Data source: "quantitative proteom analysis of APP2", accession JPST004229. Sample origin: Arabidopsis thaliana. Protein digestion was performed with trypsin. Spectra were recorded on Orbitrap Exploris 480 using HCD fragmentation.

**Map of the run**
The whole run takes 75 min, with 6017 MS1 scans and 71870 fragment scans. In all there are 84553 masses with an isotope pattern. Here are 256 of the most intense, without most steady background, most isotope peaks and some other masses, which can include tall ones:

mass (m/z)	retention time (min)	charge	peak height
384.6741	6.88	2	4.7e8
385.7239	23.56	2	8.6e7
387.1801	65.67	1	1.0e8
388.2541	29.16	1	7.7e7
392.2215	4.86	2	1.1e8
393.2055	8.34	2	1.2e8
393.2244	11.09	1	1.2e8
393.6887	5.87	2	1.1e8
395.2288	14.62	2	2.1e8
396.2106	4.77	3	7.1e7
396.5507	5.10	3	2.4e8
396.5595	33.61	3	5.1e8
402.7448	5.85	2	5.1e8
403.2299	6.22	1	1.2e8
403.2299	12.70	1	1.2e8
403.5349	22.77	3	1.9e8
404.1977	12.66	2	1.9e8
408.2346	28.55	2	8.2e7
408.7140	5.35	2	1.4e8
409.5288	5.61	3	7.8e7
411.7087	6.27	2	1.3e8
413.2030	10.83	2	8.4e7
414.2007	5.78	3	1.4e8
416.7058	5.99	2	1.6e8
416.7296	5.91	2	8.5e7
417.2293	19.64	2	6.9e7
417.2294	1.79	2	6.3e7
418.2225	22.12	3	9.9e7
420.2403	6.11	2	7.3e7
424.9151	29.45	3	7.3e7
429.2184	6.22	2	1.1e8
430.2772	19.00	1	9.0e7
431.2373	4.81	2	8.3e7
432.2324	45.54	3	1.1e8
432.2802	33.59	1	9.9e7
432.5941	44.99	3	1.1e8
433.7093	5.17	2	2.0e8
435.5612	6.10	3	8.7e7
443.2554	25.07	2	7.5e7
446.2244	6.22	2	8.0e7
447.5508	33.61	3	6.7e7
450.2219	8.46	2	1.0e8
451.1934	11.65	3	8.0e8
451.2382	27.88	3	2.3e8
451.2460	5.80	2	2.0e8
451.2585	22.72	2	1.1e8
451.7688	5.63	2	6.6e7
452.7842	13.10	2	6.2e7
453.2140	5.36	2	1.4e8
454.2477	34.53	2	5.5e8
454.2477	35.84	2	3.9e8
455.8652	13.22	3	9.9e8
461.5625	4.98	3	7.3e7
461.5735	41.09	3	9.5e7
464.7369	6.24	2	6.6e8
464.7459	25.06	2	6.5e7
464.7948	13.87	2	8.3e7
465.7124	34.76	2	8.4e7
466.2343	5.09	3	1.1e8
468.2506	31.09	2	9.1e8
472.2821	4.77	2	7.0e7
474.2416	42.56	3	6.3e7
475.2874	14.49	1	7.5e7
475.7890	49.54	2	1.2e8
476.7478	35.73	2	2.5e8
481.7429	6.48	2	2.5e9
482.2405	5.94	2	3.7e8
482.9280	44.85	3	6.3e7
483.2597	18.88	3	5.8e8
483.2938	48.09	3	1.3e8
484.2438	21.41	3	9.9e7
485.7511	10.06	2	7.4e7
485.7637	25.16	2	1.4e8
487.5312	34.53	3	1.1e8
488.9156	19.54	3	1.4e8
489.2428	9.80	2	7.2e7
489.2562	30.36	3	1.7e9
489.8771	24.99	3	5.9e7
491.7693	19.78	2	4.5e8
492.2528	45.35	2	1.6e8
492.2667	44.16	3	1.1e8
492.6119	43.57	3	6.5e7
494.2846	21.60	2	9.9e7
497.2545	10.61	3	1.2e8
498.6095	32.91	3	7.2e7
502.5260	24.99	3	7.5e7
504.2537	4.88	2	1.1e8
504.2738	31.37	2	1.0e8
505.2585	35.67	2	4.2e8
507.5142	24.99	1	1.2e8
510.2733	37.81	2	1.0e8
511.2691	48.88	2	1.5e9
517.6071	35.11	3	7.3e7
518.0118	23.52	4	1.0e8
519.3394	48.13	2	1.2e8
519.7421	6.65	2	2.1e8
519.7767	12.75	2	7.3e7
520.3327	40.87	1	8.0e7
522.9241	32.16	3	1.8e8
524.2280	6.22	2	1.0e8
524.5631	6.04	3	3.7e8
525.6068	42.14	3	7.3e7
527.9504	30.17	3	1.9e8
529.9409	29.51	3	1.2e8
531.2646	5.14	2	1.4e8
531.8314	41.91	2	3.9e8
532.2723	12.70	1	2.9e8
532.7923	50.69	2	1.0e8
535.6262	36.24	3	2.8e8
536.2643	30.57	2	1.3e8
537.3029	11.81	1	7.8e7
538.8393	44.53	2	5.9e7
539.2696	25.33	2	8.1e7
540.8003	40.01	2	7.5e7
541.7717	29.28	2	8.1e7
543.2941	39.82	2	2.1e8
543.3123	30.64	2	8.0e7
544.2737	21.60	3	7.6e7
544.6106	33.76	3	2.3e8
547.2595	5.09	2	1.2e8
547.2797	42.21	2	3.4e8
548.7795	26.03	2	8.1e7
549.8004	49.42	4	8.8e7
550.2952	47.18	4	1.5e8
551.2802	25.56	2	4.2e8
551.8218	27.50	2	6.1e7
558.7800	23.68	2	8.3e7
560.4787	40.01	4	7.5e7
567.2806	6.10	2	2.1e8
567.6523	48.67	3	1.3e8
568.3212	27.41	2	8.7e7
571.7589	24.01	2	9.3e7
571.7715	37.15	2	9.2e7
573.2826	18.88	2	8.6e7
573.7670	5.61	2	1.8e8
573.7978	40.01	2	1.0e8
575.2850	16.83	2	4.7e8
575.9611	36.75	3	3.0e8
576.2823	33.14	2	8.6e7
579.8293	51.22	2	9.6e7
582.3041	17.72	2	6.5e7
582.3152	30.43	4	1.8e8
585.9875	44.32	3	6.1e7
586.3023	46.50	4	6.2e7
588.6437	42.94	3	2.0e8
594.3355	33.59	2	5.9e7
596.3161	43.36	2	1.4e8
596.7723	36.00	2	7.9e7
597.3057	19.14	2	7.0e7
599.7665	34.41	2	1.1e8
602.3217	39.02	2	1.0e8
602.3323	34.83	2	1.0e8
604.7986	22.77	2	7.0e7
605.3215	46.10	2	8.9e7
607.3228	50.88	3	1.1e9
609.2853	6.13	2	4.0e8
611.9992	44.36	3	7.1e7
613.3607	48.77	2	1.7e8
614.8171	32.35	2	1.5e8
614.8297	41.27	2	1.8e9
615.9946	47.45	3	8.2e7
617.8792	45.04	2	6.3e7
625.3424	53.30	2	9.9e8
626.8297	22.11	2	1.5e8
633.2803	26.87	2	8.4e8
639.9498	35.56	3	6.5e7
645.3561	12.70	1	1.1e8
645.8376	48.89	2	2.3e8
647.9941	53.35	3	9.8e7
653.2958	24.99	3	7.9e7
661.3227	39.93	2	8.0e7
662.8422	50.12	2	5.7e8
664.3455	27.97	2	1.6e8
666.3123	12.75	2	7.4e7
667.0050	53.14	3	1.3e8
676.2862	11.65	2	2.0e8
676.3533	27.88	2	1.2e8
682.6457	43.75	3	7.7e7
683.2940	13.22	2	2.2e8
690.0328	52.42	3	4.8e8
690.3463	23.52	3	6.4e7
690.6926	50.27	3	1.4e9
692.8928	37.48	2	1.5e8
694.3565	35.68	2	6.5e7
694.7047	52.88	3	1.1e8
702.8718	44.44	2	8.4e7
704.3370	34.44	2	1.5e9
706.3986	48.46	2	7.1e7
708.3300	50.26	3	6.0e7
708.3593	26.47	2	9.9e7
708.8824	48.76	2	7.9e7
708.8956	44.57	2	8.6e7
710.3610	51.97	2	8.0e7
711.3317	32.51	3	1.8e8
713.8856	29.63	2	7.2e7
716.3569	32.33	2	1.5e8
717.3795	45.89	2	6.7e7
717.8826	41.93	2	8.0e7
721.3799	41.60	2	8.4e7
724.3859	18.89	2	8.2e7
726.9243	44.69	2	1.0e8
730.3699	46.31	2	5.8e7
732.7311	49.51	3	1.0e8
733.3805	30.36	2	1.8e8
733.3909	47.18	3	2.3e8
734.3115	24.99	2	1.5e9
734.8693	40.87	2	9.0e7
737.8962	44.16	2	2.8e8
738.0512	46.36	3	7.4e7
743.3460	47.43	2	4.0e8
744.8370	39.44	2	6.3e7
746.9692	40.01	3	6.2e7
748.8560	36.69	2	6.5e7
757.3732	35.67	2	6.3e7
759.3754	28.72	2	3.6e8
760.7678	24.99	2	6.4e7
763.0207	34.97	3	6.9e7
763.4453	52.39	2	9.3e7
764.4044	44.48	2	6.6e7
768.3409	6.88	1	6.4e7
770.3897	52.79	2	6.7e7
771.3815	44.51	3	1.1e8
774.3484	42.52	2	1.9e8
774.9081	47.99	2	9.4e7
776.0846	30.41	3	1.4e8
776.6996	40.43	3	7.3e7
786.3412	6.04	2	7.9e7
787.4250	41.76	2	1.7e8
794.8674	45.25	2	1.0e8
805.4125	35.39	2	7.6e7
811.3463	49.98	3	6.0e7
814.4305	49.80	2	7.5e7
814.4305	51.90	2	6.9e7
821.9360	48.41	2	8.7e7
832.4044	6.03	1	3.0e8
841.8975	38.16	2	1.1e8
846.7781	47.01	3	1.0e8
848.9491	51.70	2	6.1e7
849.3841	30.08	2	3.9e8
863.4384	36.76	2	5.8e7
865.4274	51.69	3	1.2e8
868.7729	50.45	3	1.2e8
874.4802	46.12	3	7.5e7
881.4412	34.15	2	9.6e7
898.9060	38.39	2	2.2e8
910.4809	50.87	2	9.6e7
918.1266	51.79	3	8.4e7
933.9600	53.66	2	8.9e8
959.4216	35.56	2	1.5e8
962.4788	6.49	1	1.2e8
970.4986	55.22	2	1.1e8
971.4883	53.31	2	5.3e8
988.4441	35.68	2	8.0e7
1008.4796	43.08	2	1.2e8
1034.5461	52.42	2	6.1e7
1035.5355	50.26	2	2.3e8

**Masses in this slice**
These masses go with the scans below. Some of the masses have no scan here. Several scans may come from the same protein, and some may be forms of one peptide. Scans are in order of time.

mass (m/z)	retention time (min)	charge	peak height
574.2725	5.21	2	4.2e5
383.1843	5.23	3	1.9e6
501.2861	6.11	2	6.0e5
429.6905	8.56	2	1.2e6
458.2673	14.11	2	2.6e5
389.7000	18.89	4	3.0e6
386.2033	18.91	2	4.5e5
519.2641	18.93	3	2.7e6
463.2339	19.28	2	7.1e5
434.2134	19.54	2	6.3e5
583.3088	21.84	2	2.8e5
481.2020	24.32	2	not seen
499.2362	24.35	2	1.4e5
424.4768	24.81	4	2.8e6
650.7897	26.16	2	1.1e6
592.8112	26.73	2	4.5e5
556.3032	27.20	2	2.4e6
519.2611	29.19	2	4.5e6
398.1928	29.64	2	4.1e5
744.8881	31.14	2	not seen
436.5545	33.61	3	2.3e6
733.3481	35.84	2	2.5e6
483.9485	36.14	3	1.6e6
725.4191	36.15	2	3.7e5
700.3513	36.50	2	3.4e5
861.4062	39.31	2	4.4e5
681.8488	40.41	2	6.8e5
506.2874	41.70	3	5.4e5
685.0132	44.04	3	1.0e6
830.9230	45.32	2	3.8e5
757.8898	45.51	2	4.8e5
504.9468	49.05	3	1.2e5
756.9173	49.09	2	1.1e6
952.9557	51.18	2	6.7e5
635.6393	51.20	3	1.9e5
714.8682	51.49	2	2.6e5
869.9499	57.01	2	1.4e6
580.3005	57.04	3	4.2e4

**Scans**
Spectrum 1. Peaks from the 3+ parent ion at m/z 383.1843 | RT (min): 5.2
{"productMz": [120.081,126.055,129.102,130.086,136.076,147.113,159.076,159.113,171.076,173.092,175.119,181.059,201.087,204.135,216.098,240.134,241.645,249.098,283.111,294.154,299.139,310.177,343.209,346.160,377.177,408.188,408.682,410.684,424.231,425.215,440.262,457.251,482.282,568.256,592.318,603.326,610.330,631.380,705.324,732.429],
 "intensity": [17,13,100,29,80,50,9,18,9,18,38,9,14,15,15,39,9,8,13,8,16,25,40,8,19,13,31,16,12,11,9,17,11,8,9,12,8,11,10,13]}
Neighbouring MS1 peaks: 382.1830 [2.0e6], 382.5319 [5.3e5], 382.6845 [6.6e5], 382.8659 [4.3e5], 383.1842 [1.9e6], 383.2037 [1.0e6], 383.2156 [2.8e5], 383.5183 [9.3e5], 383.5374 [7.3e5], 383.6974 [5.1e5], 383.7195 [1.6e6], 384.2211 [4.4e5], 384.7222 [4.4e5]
Top hit: QSVQHEEYK, probability 99%
Source protein: VAMP-like protein YKT61 (YKT61, Q9ZRD6)
Assigned peaks:
129.102	y1-H2O
136.076	Y immonium
147.113	y1
408.682	y6-NH3(2+)
130.086	y1-NH3
310.177	y2
377.177	prec-H2O(3+)
410.684	b7-H2O(2+)
216.098	b2
408.188	y6-H2O(2+)
425.215	b4-H2O
705.324	y5
346.160	b6-H2O(2+)
568.256	y4

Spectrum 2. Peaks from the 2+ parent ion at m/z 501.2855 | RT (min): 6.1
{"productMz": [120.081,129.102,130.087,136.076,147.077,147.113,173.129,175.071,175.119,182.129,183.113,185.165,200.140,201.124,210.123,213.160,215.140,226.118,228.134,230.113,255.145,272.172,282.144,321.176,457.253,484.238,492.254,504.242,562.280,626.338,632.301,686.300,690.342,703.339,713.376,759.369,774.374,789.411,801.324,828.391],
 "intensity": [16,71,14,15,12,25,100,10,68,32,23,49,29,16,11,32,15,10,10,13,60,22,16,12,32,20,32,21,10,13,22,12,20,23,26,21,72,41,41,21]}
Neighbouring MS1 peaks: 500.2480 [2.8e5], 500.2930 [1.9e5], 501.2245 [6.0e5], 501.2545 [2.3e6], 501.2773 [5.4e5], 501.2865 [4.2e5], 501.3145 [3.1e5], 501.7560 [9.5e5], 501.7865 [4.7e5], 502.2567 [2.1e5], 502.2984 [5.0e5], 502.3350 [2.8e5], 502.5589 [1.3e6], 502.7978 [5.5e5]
Top hit: VLVQDDGKK, probability 99%
Source protein: Flavonol 3-O-glucosyltransferase (UGT78D2, Q9LFJ8) (or a close relative)
Assigned peaks:
129.102	y1-H2O
185.165	a2
789.411	y7
213.160	b2
147.113	y1
690.342	y6
130.087	y1-NH3
562.280	y5

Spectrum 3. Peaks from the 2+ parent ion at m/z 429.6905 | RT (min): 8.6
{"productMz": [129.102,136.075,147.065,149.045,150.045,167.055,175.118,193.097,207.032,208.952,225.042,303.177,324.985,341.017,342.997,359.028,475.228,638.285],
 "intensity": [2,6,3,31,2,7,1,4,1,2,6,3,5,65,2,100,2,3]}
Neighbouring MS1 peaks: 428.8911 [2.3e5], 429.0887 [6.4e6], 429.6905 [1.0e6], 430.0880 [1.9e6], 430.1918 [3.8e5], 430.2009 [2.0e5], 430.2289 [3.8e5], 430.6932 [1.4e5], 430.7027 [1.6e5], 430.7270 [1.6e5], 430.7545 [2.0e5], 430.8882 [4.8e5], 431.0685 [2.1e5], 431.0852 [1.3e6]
Top hit: GYYGDQR, probability 90%
Source protein: NDR1/HIN1-like protein 3 (NHL3, Q9FNH6) (or a close relative)
Assigned peaks:
136.075	Y immonium
193.097	a2
303.177	y2
638.285	y5
475.228	y4
175.118	y1

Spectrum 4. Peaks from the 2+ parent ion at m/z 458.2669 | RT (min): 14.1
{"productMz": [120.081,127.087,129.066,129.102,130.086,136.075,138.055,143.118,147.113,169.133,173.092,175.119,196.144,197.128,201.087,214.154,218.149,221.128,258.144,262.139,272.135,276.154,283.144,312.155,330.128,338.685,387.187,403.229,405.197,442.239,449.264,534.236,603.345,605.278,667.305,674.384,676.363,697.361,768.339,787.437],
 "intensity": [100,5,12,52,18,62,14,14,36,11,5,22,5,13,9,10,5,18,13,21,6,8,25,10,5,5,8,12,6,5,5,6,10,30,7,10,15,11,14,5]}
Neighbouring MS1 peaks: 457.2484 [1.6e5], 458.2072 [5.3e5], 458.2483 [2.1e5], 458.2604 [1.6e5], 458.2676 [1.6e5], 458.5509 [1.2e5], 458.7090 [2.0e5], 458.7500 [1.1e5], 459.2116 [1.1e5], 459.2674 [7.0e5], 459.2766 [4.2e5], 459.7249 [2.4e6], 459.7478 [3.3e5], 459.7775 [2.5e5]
Top hit: QILREEK, probability 75%; alternatively QIAGGVTAAK, probability 10%
Different peptides fit this precursor.
Assigned peaks, taking the likeliest candidate:
129.102	y1-H2O
147.113	y1
130.086	y1-NH3
258.144	y2-H2O
674.384	y5
214.154	a2
276.154	y2
387.187	y3-H2O
405.197	y3
449.264	prec-H2O(2+)

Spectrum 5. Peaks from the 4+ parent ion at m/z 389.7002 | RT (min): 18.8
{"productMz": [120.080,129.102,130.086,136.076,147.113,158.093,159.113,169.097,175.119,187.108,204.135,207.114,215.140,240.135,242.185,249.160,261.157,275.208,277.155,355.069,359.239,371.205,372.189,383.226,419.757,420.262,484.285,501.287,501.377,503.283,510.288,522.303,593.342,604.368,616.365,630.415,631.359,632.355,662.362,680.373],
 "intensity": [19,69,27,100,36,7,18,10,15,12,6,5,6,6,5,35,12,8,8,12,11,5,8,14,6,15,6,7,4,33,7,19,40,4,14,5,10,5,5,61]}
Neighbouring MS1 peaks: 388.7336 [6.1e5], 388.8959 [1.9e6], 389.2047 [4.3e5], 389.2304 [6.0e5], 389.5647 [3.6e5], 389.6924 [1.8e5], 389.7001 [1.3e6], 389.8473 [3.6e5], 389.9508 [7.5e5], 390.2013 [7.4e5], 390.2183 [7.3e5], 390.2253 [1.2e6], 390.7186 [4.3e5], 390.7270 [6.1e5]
Top hit: SM(ox)REEGGYEIIKK, probability 90%
Source protein: Glutamine synthetase cytosolic isozyme 1-2 (GLN1-2, Q8LCE1) (or a close relative)
Assigned peaks:
136.076	Y immonium
129.102	y1-H2O
147.113	y1
130.086	y1-NH3
275.208	y2
630.415	y5
501.377	y4

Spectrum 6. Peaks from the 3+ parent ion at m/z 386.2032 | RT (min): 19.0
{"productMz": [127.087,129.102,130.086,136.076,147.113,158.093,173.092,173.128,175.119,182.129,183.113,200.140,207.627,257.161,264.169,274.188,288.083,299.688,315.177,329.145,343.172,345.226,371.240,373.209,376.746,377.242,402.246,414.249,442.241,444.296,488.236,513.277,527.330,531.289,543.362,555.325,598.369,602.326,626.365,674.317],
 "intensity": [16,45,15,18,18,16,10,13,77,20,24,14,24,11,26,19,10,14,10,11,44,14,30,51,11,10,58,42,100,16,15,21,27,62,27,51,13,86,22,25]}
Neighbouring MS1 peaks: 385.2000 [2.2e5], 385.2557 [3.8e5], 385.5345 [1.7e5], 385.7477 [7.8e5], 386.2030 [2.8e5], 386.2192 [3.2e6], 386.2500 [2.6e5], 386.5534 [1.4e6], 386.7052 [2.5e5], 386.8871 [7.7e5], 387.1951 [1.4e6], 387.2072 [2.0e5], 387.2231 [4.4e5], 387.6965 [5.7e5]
Top hit: unknown

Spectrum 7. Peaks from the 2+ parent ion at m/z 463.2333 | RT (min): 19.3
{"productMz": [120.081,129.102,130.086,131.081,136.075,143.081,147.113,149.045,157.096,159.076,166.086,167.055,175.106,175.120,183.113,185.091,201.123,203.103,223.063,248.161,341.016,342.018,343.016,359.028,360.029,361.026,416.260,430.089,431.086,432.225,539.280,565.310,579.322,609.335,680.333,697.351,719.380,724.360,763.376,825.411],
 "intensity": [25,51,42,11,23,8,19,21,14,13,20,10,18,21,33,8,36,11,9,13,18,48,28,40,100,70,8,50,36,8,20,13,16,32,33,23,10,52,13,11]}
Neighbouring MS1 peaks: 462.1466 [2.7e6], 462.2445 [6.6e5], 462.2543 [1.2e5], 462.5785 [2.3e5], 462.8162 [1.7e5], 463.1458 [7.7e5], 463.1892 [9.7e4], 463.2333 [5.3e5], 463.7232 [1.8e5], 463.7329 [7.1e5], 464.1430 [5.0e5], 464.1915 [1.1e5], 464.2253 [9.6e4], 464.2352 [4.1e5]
Top hit: AAGM(ox)YAGLR, probability 80%; alternatively EVSASGFTK, probability 15%
Different peptides fit this precursor.
Source protein: Arginine biosynthesis bifunctional protein ArgJ, chloroplastic (At2g37500, Q9ZUR7), if the peptide is right
Assigned peaks, taking the likeliest candidate:
136.075	Y immonium
175.120	y1
579.322	y5
719.380	y7-CH4SO
416.260	y4
143.081	b2

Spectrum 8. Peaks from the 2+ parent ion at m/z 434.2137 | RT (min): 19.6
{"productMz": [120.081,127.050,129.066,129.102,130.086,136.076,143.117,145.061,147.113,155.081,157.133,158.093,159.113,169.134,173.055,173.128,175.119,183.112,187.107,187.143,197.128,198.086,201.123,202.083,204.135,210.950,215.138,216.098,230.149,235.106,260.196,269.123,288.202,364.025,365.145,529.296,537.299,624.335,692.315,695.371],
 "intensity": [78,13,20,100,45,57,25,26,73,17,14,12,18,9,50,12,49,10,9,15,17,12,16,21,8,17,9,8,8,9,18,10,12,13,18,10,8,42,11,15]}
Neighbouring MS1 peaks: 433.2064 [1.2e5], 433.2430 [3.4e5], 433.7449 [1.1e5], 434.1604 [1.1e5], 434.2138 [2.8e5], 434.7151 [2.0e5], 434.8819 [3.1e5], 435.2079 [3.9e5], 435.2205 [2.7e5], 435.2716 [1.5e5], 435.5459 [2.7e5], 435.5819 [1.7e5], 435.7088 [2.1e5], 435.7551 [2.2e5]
Top hit: DGASNYLK, probability 98%
Source protein: Arginine biosynthesis bifunctional protein ArgJ, chloroplastic (At2g37500, Q9ZUR7)
Assigned peaks:
129.102	y1-H2O
147.113	y1
136.076	Y immonium
173.055	b2
130.086	y1-NH3
624.335	y5
145.061	a2
260.196	y2
365.145	int SNY
695.371	y6
537.299	y4
216.098	a3

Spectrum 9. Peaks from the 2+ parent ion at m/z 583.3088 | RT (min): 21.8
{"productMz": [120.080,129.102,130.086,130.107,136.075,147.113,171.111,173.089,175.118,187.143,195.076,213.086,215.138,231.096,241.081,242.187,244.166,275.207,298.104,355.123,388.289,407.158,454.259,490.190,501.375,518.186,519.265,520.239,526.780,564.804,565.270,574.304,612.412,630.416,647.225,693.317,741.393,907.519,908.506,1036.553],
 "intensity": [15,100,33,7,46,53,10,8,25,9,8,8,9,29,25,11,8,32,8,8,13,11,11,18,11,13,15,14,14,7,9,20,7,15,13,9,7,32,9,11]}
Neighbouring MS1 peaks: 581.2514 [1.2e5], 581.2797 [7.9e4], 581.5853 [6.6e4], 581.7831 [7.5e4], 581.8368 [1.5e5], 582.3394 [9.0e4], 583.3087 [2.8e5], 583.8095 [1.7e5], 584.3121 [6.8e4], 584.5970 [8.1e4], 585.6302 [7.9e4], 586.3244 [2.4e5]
Against scan 5, this peptide measures about 390.17 Da lighter. Recurring here: scan 5's y1, y2, y4 and y5.
Top hit: EEGGYEIIKK, probability 99%
Source protein: Glutamine synthetase cytosolic isozyme 1-2 (GLN1-2, Q8LCE1) (or a close relative)
Assigned peaks:
129.102	y1-H2O
147.113	y1
136.075	Y immonium
130.086	y1-NH3
907.519	y8
275.207	y2
231.096	a2
241.081	b2-H2O
574.304	prec-H2O(2+)
630.416	y5
518.186	b5-H2O
388.289	y3
647.225	b6-H2O
454.259	y8(2+)
501.375	y4
1036.553	y9
242.187	int IK
298.104	b3-H2O
355.123	b4-H2O
612.412	y5-H2O
130.107	y1-H2O 13C

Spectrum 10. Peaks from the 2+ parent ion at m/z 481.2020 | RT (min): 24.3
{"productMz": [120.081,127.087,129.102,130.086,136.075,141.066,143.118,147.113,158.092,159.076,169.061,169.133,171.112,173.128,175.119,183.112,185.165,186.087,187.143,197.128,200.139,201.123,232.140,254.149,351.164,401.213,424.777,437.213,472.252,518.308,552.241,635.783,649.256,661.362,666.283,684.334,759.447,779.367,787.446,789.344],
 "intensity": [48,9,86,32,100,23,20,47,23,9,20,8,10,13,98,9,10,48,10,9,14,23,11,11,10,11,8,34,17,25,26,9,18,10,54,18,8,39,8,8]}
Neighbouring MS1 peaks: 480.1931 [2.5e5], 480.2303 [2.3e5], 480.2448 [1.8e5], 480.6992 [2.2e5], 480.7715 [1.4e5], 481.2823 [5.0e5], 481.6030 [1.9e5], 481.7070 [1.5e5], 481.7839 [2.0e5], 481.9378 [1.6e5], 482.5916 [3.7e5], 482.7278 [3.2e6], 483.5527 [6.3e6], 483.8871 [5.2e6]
Top hit: unknown

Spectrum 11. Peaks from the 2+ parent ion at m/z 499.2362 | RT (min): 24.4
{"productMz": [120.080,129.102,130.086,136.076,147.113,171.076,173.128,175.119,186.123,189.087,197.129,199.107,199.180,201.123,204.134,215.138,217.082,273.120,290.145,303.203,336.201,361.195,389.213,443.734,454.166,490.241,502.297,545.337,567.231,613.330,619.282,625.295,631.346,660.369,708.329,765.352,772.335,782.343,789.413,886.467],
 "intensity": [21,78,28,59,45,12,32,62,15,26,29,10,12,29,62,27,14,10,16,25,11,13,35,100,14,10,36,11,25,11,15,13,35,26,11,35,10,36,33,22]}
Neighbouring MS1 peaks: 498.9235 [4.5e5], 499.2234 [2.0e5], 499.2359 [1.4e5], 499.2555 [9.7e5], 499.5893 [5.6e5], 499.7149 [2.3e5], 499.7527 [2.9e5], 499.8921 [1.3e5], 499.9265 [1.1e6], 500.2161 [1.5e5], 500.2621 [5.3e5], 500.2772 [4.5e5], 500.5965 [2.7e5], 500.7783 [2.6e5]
Top hit: none found

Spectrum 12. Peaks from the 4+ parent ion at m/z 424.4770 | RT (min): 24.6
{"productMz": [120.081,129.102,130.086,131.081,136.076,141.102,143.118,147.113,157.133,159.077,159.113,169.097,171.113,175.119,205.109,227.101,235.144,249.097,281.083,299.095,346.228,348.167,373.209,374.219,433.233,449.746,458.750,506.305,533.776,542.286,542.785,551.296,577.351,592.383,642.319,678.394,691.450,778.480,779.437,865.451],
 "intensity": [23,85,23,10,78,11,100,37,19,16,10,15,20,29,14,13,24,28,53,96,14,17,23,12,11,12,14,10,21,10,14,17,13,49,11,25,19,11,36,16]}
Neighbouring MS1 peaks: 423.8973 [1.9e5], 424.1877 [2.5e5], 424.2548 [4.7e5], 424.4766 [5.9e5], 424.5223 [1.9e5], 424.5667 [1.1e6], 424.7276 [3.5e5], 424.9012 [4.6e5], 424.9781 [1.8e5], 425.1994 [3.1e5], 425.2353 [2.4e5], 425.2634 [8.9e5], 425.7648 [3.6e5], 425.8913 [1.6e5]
Top hit: VYPENKVPALEHNGK, probability 60%
Source protein: Glutathione S-transferase L3 (GSTL3, Q9LZ06), if the peptide is right
Assigned peaks:
129.102	y1-H2O
136.076	Y immonium
147.113	y1
235.144	a2
130.086	y1-NH3
865.451	y8
433.233	y8(2+)

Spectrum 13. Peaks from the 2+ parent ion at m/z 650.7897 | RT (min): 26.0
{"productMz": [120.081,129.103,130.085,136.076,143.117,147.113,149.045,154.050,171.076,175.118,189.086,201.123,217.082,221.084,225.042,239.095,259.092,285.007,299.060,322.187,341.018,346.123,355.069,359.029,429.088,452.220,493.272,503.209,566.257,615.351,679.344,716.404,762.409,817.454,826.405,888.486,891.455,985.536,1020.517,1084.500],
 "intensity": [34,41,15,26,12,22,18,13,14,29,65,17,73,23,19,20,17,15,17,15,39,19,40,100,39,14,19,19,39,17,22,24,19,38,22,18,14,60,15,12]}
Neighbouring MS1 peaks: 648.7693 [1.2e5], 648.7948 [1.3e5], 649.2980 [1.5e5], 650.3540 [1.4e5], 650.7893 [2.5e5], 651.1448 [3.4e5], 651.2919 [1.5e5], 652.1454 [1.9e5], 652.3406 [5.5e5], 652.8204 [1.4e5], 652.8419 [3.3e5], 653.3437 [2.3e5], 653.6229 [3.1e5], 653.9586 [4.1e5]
Top hit: SEEEFINAM(ox)SK, probability 99%
Source protein: Thioredoxin O1, mitochondrial (At2g35010, O64764)
Assigned peaks:
217.082	b2
189.086	a2
129.103	y1-H2O
566.257	y5
120.081	F immonium
826.405	y7
147.113	y1
679.344	y6
762.409	y7-CH4SO
346.123	b3
130.085	y1-NH3
452.220	y4
891.455	y8-CH4SO
1084.500	y9

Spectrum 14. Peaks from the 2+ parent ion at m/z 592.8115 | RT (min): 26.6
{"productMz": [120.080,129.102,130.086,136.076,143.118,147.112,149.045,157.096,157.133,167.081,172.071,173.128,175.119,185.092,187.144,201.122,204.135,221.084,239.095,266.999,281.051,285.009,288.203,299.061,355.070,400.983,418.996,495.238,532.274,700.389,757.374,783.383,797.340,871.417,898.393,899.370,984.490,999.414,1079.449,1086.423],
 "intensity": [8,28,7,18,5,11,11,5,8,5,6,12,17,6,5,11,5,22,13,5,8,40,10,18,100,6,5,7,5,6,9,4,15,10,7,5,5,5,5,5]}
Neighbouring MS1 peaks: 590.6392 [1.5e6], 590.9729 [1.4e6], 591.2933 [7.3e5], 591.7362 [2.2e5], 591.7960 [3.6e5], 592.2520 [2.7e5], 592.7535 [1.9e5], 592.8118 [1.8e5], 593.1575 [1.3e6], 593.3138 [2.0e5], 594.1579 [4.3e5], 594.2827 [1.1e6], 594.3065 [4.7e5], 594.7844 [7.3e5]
Top hit: VTINYVSSSSK, probability 99%
Source protein: hypothetical protein (AT9943_LOCUS15448, A0A7G2EWV0)
Assigned peaks:
129.102	y1-H2O
136.076	Y immonium
173.128	a2
147.112	y1
201.122	b2
871.417	y8
757.374	y7
130.086	y1-NH3
495.238	y5
984.490	y9

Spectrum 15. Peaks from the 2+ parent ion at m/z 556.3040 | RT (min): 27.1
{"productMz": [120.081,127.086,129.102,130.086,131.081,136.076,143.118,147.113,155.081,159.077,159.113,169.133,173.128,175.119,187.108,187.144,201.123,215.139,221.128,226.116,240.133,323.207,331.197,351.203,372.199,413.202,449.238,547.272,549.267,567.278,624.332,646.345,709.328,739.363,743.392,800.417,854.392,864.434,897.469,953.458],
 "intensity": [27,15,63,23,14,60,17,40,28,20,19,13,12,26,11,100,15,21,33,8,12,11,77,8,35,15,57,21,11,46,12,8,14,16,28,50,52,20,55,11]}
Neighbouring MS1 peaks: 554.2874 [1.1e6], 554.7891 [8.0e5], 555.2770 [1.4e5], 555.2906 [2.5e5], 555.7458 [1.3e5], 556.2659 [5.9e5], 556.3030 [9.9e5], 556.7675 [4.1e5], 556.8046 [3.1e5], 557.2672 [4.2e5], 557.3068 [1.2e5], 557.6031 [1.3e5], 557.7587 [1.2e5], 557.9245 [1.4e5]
Top hit: TLPGPVTDPSK, probability 99%
Source protein: Glutamine synthetase cytosolic isozyme 1-2 (GLN1-2, Q8LCE1) (or a close relative)
Assigned peaks:
187.144	a2
331.197	y3
129.102	y1-H2O
449.238	y9(2+)
897.469	y9
800.417	y8
567.278	int PGPVTD
147.113	y1
372.199	y7(2+)
743.392	y7
155.081	int PG
130.086	y1-NH3
215.139	b2
547.272	y5
413.202	int PVTD
127.086	int PG-CO
201.123	int VT
173.128	int VT-CO
646.345	y6
351.203	b4-H2O
Probable co-eluting peptide: ASVDDFSSGVK, charge 2, m/z 556.27; its peaks: b2 159.077, y6 624.332, y7 739.363, y8 854.392, y9 953.458

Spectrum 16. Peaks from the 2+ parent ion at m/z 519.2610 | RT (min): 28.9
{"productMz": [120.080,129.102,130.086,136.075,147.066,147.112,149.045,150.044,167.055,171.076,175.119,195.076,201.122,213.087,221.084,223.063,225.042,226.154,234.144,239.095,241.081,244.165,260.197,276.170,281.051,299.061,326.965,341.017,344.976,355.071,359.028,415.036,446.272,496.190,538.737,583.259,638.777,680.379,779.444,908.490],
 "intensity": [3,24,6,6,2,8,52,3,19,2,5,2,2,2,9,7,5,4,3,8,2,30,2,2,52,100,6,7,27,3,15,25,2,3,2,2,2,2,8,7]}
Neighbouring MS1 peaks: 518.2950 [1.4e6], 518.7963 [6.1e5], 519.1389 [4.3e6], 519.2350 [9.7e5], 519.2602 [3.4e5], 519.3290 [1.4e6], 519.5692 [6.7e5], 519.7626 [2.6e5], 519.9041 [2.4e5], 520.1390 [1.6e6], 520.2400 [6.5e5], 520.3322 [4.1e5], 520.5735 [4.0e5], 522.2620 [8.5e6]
Top hit: EEGGYEIIK, probability 90%
Source protein: Glutamine synthetase cytosolic isozyme 1-2 (GLN1-2, Q8LCE1) (or a close relative)
Assigned peaks:
129.102	y1-H2O
147.112	y1
779.444	y7
908.490	y8
136.075	Y immonium
130.086	y1-NH3
241.081	b2-H2O
260.197	y2

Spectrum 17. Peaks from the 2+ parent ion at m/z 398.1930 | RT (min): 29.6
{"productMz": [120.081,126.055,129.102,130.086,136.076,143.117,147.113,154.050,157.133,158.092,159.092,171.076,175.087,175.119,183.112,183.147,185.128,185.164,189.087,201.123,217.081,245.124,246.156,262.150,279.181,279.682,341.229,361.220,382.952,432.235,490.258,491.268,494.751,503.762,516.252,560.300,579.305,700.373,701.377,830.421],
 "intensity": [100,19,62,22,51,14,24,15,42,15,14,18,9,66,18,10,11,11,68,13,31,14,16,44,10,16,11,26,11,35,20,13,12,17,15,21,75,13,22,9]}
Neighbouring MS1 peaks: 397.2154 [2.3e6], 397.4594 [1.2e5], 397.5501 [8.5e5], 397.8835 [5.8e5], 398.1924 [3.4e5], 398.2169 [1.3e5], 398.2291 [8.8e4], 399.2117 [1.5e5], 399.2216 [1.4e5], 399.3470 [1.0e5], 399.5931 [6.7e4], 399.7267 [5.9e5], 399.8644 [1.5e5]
Top hit: none found

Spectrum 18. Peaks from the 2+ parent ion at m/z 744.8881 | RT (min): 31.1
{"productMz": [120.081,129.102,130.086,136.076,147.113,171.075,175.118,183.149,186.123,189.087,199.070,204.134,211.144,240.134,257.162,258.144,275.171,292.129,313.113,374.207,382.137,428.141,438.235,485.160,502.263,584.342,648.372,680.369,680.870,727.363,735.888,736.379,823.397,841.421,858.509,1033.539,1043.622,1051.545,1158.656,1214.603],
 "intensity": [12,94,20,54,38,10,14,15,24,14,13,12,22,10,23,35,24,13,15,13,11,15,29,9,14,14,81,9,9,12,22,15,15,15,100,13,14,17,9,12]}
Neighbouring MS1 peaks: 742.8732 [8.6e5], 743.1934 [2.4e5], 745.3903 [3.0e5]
Top hit: ESNDGKPLPLYQK, probability 99%
Source protein: Mitochondrial dicarboxylate/tricarboxylate transporter DTC (DTC, Q9C5M0)
Assigned peaks:
858.509	y7
129.102	y1-H2O
648.372	y5
136.076	Y immonium
147.113	y1
258.144	y2-NH3
438.235	y3
275.171	y2
186.123	int GK
257.162	y2-H2O
211.144	int PL
735.888	prec-H2O(2+)
130.086	y1-NH3
1051.545	b10
736.379	prec-NH3(2+)
428.141	b4-H2O
183.149	int PL-CO
313.113	b3-H2O
823.397	b8-H2O
502.263	int PLYQ
584.342	int PLPLY
1043.622	y9
189.087	a2
374.207	int PLY
199.070	b2-H2O
1033.539	b10-H2O
292.129	int YQ
1214.603	b11
680.870	y12(2+) 13C
485.160	b5-H2O
680.369	y12(2+)
1158.656	y10

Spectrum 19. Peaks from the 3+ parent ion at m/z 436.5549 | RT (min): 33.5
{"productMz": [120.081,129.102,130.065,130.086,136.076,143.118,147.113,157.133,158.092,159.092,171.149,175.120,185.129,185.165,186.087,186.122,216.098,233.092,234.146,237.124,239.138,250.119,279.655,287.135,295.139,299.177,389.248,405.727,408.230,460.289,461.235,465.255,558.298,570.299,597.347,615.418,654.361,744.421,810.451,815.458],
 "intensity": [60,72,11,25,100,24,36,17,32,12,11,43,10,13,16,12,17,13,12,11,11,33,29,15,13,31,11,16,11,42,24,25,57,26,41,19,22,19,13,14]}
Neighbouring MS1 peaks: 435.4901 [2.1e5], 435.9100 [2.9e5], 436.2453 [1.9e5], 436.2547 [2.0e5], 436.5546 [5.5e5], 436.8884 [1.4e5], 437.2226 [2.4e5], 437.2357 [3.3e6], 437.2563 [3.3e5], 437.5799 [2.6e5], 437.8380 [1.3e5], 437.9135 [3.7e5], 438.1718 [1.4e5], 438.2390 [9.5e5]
Top hit: NYTNAFHALTR, probability 99%
Source protein: Mitochondrial dicarboxylate/tricarboxylate transporter DTC (DTC, Q9C5M0)
Assigned peaks:
136.076	Y immonium
120.081	F immonium
175.120	y1
460.289	y4
597.347	y5
250.119	a2
158.092	y1-NH3
299.177	y5(2+)
465.255	y8(2+)
744.421	y6
157.133	int AL-CO
216.098	int TN
186.087	int NA
287.135	int TNA
815.458	y7
186.122	y3-H2O(2+)
408.230	y7(2+)
389.248	y3
185.129	int AL

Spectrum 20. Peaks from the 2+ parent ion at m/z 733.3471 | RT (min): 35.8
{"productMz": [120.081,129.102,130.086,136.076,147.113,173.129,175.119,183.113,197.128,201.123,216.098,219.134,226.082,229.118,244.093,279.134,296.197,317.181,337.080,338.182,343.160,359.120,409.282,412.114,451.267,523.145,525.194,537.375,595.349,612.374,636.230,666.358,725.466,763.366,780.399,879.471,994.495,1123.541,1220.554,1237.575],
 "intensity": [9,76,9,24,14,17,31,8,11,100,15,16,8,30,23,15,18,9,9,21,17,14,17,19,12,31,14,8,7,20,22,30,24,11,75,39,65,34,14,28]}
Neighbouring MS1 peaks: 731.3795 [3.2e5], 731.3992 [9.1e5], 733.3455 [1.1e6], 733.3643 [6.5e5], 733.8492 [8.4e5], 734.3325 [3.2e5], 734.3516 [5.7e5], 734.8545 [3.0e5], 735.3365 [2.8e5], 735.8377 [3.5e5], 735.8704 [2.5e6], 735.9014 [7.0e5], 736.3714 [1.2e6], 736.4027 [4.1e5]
Top hit: DLNEDVNSQIYR, probability 99%
Source protein: NDR1/HIN1-like protein 3 (NHL3, Q9FNH6)
Assigned peaks:
201.123	a2
780.399	y6
994.495	y8
879.471	y7
1123.541	y9
175.119	y1
229.118	b2
666.358	y5
1237.575	y10
136.076	Y immonium
244.093	int NE
338.182	y2
343.160	b3
216.098	int SQ
1220.554	y10-NH3
359.120	int NED
451.267	y3
763.366	y6-NH3
226.082	int NE-H2O

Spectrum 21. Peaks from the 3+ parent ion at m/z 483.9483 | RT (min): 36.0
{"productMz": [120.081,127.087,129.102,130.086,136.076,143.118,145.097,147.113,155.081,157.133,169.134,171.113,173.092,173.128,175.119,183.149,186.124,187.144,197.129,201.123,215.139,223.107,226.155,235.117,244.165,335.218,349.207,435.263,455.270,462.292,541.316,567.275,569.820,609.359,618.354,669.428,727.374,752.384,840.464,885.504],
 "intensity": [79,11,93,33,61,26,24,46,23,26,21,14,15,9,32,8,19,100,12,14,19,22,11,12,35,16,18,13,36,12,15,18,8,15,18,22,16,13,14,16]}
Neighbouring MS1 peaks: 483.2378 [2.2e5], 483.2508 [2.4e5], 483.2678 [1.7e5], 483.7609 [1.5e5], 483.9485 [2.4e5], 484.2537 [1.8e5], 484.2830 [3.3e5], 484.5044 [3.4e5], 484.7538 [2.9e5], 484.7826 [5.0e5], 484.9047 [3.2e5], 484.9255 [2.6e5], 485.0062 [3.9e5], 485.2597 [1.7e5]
Relative to scan 15, the neutral mass is about 338.23 Da heavier. Shared peaks include scan 15's b2 and y1. Moved by the same mass, divided by the ion's charge: that scan's y3 to 669.428 (y6 here), y5 to 885.504 (y8 here), y7(2+) to 541.316 (y10(2+) here), y9(2+) to 618.354 (y12(2+) here).
Top hit: TLPGPVTDPSKLPK, probability 99%
Source protein: Glutamine synthetase cytosolic isozyme 1-2 (GLN1-2, Q8LCE1) (or a close relative)
Assigned peaks:
187.144	a2
129.102	y1-H2O
147.113	y1
244.165	y2
130.086	y1-NH3
669.428	y6
215.139	b2
567.275	int PGPVTD
618.354	y12(2+)
335.218	y6(2+)
885.504	y8
541.316	y10(2+)
197.129	b2-H2O
226.155	y2-H2O
569.820	y11(2+)

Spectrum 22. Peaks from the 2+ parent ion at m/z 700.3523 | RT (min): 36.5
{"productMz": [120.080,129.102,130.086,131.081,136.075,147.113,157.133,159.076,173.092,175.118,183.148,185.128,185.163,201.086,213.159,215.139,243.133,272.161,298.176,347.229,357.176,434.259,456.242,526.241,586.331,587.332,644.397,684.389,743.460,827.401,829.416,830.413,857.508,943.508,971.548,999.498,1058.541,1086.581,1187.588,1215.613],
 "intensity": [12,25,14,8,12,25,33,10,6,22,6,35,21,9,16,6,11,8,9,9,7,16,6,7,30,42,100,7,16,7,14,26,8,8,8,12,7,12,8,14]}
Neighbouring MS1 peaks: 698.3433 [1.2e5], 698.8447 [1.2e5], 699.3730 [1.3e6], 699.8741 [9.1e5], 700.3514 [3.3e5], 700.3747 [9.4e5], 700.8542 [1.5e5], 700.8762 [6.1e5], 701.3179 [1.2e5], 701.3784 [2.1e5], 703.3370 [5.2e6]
Top hit: SALETASTLYESK, probability 99%
Source protein: DnaJ protein P58IPK homolog (P58IPK, Q9LYW9)
Assigned peaks:
129.102	y1-H2O
147.113	y1
130.086	y1-NH3
136.075	Y immonium
999.498	y9
159.076	b2
272.161	b3
131.081	a2
526.241	y4
827.401	y7
Probable co-eluting peptide: LAEDNNVPLSSIK, charge 2, m/z 700.38; its peaks: b2 185.128, y3 347.229, y4 434.259, y6 644.397, y7 743.460, y8 857.508, y9 971.548, y10 1086.581, y11 1215.613

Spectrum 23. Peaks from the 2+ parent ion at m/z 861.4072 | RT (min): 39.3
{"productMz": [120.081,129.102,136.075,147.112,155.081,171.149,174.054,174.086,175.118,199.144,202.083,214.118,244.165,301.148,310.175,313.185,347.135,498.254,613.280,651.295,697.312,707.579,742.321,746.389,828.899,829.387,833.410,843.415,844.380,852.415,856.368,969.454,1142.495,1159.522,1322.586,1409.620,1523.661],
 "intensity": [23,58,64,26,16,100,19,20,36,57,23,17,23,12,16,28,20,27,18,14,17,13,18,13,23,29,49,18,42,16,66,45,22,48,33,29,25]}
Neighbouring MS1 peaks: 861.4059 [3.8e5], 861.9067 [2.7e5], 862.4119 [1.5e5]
Top hit: VVNSYW(kyn)LNEDSTYK, probability 90%
Source protein: Large ribosomal subunit protein eL15z (RPL15A, O23515) (or a close relative)
Assigned peaks:
171.149	a2
856.368	y7
136.075	Y immonium
129.102	y1-H2O
199.144	b2
1159.522	y9
969.454	y8
1322.586	y10
1409.620	y11
313.185	b3
498.254	y4
147.112	y1
1523.661	y12
202.083	int NS
1142.495	y9-NH3
174.086	int NS-CO
613.280	y5
742.321	y6
214.118	int VN
310.175	y2
301.148	int VNS

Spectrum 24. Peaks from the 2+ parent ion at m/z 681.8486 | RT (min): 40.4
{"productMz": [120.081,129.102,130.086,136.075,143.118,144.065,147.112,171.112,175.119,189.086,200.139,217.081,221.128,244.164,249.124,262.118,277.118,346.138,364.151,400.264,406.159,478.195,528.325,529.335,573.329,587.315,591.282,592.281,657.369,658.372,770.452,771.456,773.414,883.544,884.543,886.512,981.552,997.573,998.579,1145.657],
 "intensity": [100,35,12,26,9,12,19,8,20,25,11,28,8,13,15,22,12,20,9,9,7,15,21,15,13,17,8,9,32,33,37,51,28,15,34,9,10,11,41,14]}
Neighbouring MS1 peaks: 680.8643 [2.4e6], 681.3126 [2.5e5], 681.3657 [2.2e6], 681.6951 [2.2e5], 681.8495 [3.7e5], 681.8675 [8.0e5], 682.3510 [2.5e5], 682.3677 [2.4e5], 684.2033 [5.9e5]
Top hit: FEEAISVPVSER, probability 99%
Source protein: Serine/threonine-protein phosphatase 5 (PAPP5, Q84XU2)
Assigned peaks:
120.081	F immonium
773.414	y7
175.119	y1
587.315	y5
249.124	a2
277.118	b2
406.159	b3

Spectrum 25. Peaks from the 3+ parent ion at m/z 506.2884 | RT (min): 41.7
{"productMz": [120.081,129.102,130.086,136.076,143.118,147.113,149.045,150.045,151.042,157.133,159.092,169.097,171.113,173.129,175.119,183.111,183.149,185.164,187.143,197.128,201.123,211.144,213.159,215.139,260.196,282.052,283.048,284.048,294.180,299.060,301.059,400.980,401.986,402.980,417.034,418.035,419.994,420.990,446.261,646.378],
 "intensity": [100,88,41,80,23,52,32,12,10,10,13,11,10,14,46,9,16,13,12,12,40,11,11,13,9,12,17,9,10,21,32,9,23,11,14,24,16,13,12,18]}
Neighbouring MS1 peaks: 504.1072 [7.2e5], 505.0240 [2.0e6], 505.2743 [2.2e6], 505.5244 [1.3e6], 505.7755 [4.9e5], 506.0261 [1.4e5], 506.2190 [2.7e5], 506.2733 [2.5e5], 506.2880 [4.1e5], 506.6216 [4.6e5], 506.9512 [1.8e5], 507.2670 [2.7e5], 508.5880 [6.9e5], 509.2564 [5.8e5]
Top hit: no reliable match

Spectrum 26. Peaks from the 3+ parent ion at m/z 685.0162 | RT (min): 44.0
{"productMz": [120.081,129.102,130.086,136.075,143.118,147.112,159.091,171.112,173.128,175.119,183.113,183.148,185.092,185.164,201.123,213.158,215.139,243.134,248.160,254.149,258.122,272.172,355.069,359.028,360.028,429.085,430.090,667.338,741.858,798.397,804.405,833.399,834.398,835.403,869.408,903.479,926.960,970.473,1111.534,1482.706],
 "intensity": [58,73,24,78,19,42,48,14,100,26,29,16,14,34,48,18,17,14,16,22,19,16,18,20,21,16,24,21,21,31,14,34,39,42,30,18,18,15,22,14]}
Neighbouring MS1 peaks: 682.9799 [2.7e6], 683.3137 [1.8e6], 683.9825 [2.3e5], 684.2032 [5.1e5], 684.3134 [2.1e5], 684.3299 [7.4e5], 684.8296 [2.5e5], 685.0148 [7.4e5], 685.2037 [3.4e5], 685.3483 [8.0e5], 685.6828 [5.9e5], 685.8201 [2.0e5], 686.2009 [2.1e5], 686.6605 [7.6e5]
Top hit: LSAWIEEINKSDGYAQTK, probability 90%
Source protein: Glutathione S-transferase L3 (GSTL3, Q9LZ06)
Assigned peaks:
173.128	a2
136.075	Y immonium
129.102	y1-H2O
159.091	W immonium
201.123	b2
147.112	y1
798.397	y14(2+)
183.113	b2-H2O
130.086	y1-NH3
254.149	b3-H2O
1111.534	y10
741.858	y13(2+)
667.338	y6
258.122	int AW
926.960	y16(2+)
215.139	int IE-CO
248.160	y2
970.473	y17(2+)
1482.706	y13
243.134	int IE

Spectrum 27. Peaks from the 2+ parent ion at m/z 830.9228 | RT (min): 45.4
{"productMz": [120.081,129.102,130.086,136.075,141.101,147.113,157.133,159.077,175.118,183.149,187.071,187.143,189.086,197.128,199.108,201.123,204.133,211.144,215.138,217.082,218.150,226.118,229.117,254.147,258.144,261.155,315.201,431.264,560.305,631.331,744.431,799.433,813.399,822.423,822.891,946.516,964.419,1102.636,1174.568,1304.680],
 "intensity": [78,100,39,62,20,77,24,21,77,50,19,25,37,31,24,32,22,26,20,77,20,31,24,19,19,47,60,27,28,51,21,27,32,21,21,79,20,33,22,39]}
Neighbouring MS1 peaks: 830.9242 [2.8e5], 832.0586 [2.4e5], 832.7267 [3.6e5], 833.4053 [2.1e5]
Top hit: SELDNGVTTIAEGIGGK, probability 99%
Source protein: Delta(3,5)-Delta(2,4)-dienoyl-CoA isomerase, peroxisomal (DCI1, Q9FHR8)
Assigned peaks:
129.102	y1-H2O
946.516	y10
217.082	b2
147.113	y1
631.331	y7
261.155	y3
130.086	y1-NH3
189.086	a2
560.305	y6
431.264	y5
204.133	y2
822.423	prec-NH3(2+)
744.431	y8
258.144	int GVT

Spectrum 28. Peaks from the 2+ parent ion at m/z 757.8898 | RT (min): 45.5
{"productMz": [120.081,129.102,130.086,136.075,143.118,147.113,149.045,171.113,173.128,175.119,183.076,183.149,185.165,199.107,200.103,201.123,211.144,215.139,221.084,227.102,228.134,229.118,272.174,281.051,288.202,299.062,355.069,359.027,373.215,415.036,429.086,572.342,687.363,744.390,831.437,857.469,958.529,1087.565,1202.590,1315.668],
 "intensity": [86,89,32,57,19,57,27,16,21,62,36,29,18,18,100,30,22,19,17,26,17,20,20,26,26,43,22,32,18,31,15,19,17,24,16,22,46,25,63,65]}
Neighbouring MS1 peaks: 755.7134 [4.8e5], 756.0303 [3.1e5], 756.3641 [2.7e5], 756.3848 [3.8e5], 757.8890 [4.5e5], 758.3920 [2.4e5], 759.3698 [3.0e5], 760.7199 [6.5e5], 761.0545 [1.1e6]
Top hit: AQIDETLEEITPR, probability 99%
Source protein: Protein ACCUMULATION AND REPLICATION OF CHLOROPLASTS 6, chloroplastic (ARC6, Q9FIG9)
Assigned peaks:
200.103	b2
1315.668	y11
1202.590	y10
175.119	y1
958.529	y8
183.076	b2-NH3
1087.565	y9
744.390	y6
857.469	y7
272.174	y2
373.215	y3

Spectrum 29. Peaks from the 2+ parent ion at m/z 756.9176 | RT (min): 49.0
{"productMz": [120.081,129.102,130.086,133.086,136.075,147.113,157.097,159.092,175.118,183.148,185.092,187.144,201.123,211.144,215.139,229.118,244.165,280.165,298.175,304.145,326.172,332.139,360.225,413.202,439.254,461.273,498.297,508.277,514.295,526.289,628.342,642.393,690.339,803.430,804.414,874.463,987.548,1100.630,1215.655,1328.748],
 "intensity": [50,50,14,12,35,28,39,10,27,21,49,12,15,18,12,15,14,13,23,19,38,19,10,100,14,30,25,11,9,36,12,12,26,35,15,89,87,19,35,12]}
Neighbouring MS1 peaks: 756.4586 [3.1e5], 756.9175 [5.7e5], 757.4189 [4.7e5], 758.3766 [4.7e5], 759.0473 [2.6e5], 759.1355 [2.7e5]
Top hit: SLPVELQEEILSR, probability 90%
Source protein: Putative F-box protein At3g23260 (At3g23260, Q9LTC3)
Assigned peaks:
874.463	y7
987.548	y8
326.172	int PVE
526.289	b5
1215.655	y10
175.118	y1
298.175	b3
201.123	b2
439.254	int LPVE
280.165	b3-H2O
508.277	b5-H2O

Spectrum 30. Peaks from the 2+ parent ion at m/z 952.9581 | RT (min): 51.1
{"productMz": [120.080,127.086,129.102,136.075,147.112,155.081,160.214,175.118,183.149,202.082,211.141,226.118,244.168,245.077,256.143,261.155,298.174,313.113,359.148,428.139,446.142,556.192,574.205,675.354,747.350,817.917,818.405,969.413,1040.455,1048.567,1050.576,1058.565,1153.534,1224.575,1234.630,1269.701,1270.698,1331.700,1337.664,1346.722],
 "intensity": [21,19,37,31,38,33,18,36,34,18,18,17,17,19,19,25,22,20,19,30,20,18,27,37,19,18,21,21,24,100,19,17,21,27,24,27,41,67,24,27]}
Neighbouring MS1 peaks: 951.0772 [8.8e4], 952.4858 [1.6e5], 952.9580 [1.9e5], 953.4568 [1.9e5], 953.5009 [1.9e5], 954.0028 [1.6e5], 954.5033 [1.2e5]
Top hit: EDSNQPWPYLTEALNK, probability 90%
Source protein: VAMP-like protein YKT61 (YKT61, Q9ZRD6)
Assigned peaks:
1048.567	y9
1331.700	y11
147.112	y1
129.102	y1-H2O
136.075	Y immonium
428.139	b4-H2O
574.205	b5
261.155	y2
1234.630	y10
245.077	b2
556.192	b5-H2O

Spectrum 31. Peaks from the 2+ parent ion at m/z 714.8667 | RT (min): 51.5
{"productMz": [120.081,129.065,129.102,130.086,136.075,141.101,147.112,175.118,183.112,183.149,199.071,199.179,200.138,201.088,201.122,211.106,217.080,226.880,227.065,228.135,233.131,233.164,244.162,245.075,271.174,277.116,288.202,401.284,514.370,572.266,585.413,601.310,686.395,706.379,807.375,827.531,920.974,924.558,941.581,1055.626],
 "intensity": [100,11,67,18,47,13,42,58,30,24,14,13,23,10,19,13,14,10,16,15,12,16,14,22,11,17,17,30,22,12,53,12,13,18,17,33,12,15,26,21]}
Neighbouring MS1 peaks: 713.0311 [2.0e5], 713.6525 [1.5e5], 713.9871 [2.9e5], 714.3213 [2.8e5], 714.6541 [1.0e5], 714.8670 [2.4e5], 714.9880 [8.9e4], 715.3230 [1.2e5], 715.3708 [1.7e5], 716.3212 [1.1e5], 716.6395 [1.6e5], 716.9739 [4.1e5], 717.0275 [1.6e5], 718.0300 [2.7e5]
Top hit: EDENNLEALLLR, probability 99%
Source protein: DnaJ protein P58IPK homolog (P58IPK, Q9LYW9)
Assigned peaks:
175.118	y1
585.413	y5
827.531	y7
401.284	y3
941.581	y8
514.370	y4
245.075	b2
1055.626	y9
288.202	y2
227.065	b2-H2O
924.558	y8-NH3
217.080	a2
271.174	y2-NH3

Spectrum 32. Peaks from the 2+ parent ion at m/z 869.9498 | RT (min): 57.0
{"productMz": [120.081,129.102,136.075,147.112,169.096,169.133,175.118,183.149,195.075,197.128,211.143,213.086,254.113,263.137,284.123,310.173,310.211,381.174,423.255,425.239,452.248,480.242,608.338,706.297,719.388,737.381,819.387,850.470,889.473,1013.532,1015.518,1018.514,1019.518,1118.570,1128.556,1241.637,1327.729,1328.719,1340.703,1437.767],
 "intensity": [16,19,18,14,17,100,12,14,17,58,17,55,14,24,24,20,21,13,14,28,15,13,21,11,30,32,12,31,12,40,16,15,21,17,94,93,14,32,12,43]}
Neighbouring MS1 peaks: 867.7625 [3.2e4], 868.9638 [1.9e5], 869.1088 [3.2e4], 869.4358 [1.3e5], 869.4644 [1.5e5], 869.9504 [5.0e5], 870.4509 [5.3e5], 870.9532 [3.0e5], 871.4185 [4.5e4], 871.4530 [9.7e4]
Top hit: ETAPVLDYLENALYK, probability 99%
Source protein: Glutathione S-transferase L3 (GSTL3, Q9LZ06)
Assigned peaks:
169.133	int PV-CO
1128.556	y9
1241.637	y10
197.128	int PV
213.086	b2-H2O
1437.767	y12
1013.532	y8
737.381	y6
850.470	y7
719.388	y12(2+)
425.239	int PVLD
284.123	b3-H2O
310.211	int PVL
608.338	y5
310.173	y2
129.102	y1-H2O
136.075	Y immonium
169.096	int AP
423.255	y3
147.112	y1
381.174	b4-H2O
480.242	b5-H2O
1340.703	y11

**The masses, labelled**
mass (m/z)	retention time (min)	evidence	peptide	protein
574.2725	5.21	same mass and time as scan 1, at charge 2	QSVQHEEYK	YKT61
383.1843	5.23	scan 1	QSVQHEEYK	YKT61
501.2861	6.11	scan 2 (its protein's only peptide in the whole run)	VLVQDDGKK	UGT78D2 (or a close relative) (rests on one peptide)
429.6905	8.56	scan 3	GYYGDQR	NHL3 (or a close relative)
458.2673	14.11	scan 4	QILREEK (uncertain)	-
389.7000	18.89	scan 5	SM(ox)REEGGYEIIKK	GLN1-2 (or a close relative)
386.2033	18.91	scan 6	not assigned	-
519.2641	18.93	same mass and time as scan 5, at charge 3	SM(ox)REEGGYEIIKK	GLN1-2 (or a close relative)
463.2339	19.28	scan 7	AAGM(ox)YAGLR (uncertain)	At2g37500, if the peptide is right
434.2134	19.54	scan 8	DGASNYLK	At2g37500
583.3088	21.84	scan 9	EEGGYEIIKK	GLN1-2 (or a close relative)
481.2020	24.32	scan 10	not assigned	-
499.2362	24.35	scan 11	not assigned	-
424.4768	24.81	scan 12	VYPENKVPALEHNGK (uncertain)	GSTL3, if the peptide is right
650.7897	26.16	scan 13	SEEEFINAM(ox)SK	At2g35010
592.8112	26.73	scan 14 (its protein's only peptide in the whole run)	VTINYVSSSSK	hypothetical protein (A0A7G2EWV0) (rests on one peptide)
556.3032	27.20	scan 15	TLPGPVTDPSK	GLN1-2 (or a close relative)
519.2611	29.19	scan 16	EEGGYEIIK	GLN1-2 (or a close relative)
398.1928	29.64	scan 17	not assigned	-
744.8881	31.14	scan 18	ESNDGKPLPLYQK	DTC
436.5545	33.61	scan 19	NYTNAFHALTR	DTC
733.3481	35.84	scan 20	DLNEDVNSQIYR	NHL3
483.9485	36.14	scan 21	TLPGPVTDPSKLPK	GLN1-2 (or a close relative)
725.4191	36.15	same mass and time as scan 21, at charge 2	TLPGPVTDPSKLPK	GLN1-2 (or a close relative)
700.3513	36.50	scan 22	SALETASTLYESK	P58IPK
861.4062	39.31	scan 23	VVNSYW(kyn)LNEDSTYK	RPL15A (or a close relative)
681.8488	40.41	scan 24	FEEAISVPVSER	PAPP5
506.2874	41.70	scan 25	not assigned	-
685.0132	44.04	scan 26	LSAWIEEINKSDGYAQTK	GSTL3
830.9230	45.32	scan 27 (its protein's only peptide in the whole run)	SELDNGVTTIAEGIGGK	DCI1 (rests on one peptide)
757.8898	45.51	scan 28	AQIDETLEEITPR	ARC6
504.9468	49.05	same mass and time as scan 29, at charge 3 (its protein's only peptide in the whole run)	SLPVELQEEILSR	At3g23260 (rests on one peptide)
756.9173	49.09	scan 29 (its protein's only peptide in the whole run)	SLPVELQEEILSR	At3g23260 (rests on one peptide)
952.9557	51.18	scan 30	EDSNQPWPYLTEALNK	YKT61
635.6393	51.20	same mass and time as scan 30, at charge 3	EDSNQPWPYLTEALNK	YKT61
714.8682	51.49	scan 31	EDENNLEALLLR	P58IPK
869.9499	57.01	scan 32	ETAPVLDYLENALYK	GSTL3
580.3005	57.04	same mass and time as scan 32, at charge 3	ETAPVLDYLENALYK	GSTL3

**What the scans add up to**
- Scans 1 and 30: 2 peptides of VAMP-like protein YKT61 (YKT61, Q9ZRD6). These scans cover residues 59-67 and 115-130 of its 199 residues.
- Scans 3 and 20: 2 peptides of NDR1/HIN1-like protein 3 (NHL3, Q9FNH6). These scans cover residues 123-129 and 168-179 of its 231 residues. 1 of the peptides could also come from a close relative.
- Scans 5, 9, 15, 16 and 21: 5 peptides of Glutamine synthetase cytosolic isozyme 1-2 (GLN1-2, Q8LCE1). These scans cover residues 39-52 and 256-268 of its 356 residues. Each could also come from a close relative.
- Scans 18 and 19: 2 peptides of Mitochondrial dicarboxylate/tricarboxylate transporter DTC (DTC, Q9C5M0). These scans cover residues 96-108 and 146-156 of its 298 residues.
- Scans 22 and 31: 2 peptides of DnaJ protein P58IPK homolog (P58IPK, Q9LYW9). These scans cover residues 132-144 and 194-205 of its 482 residues.
- Scans 26 and 32: 2 peptides of Glutathione S-transferase L3 (GSTL3, Q9LZ06). These scans cover residues 145-159 and 203-220 of its 235 residues. Scan 12 may belong here too.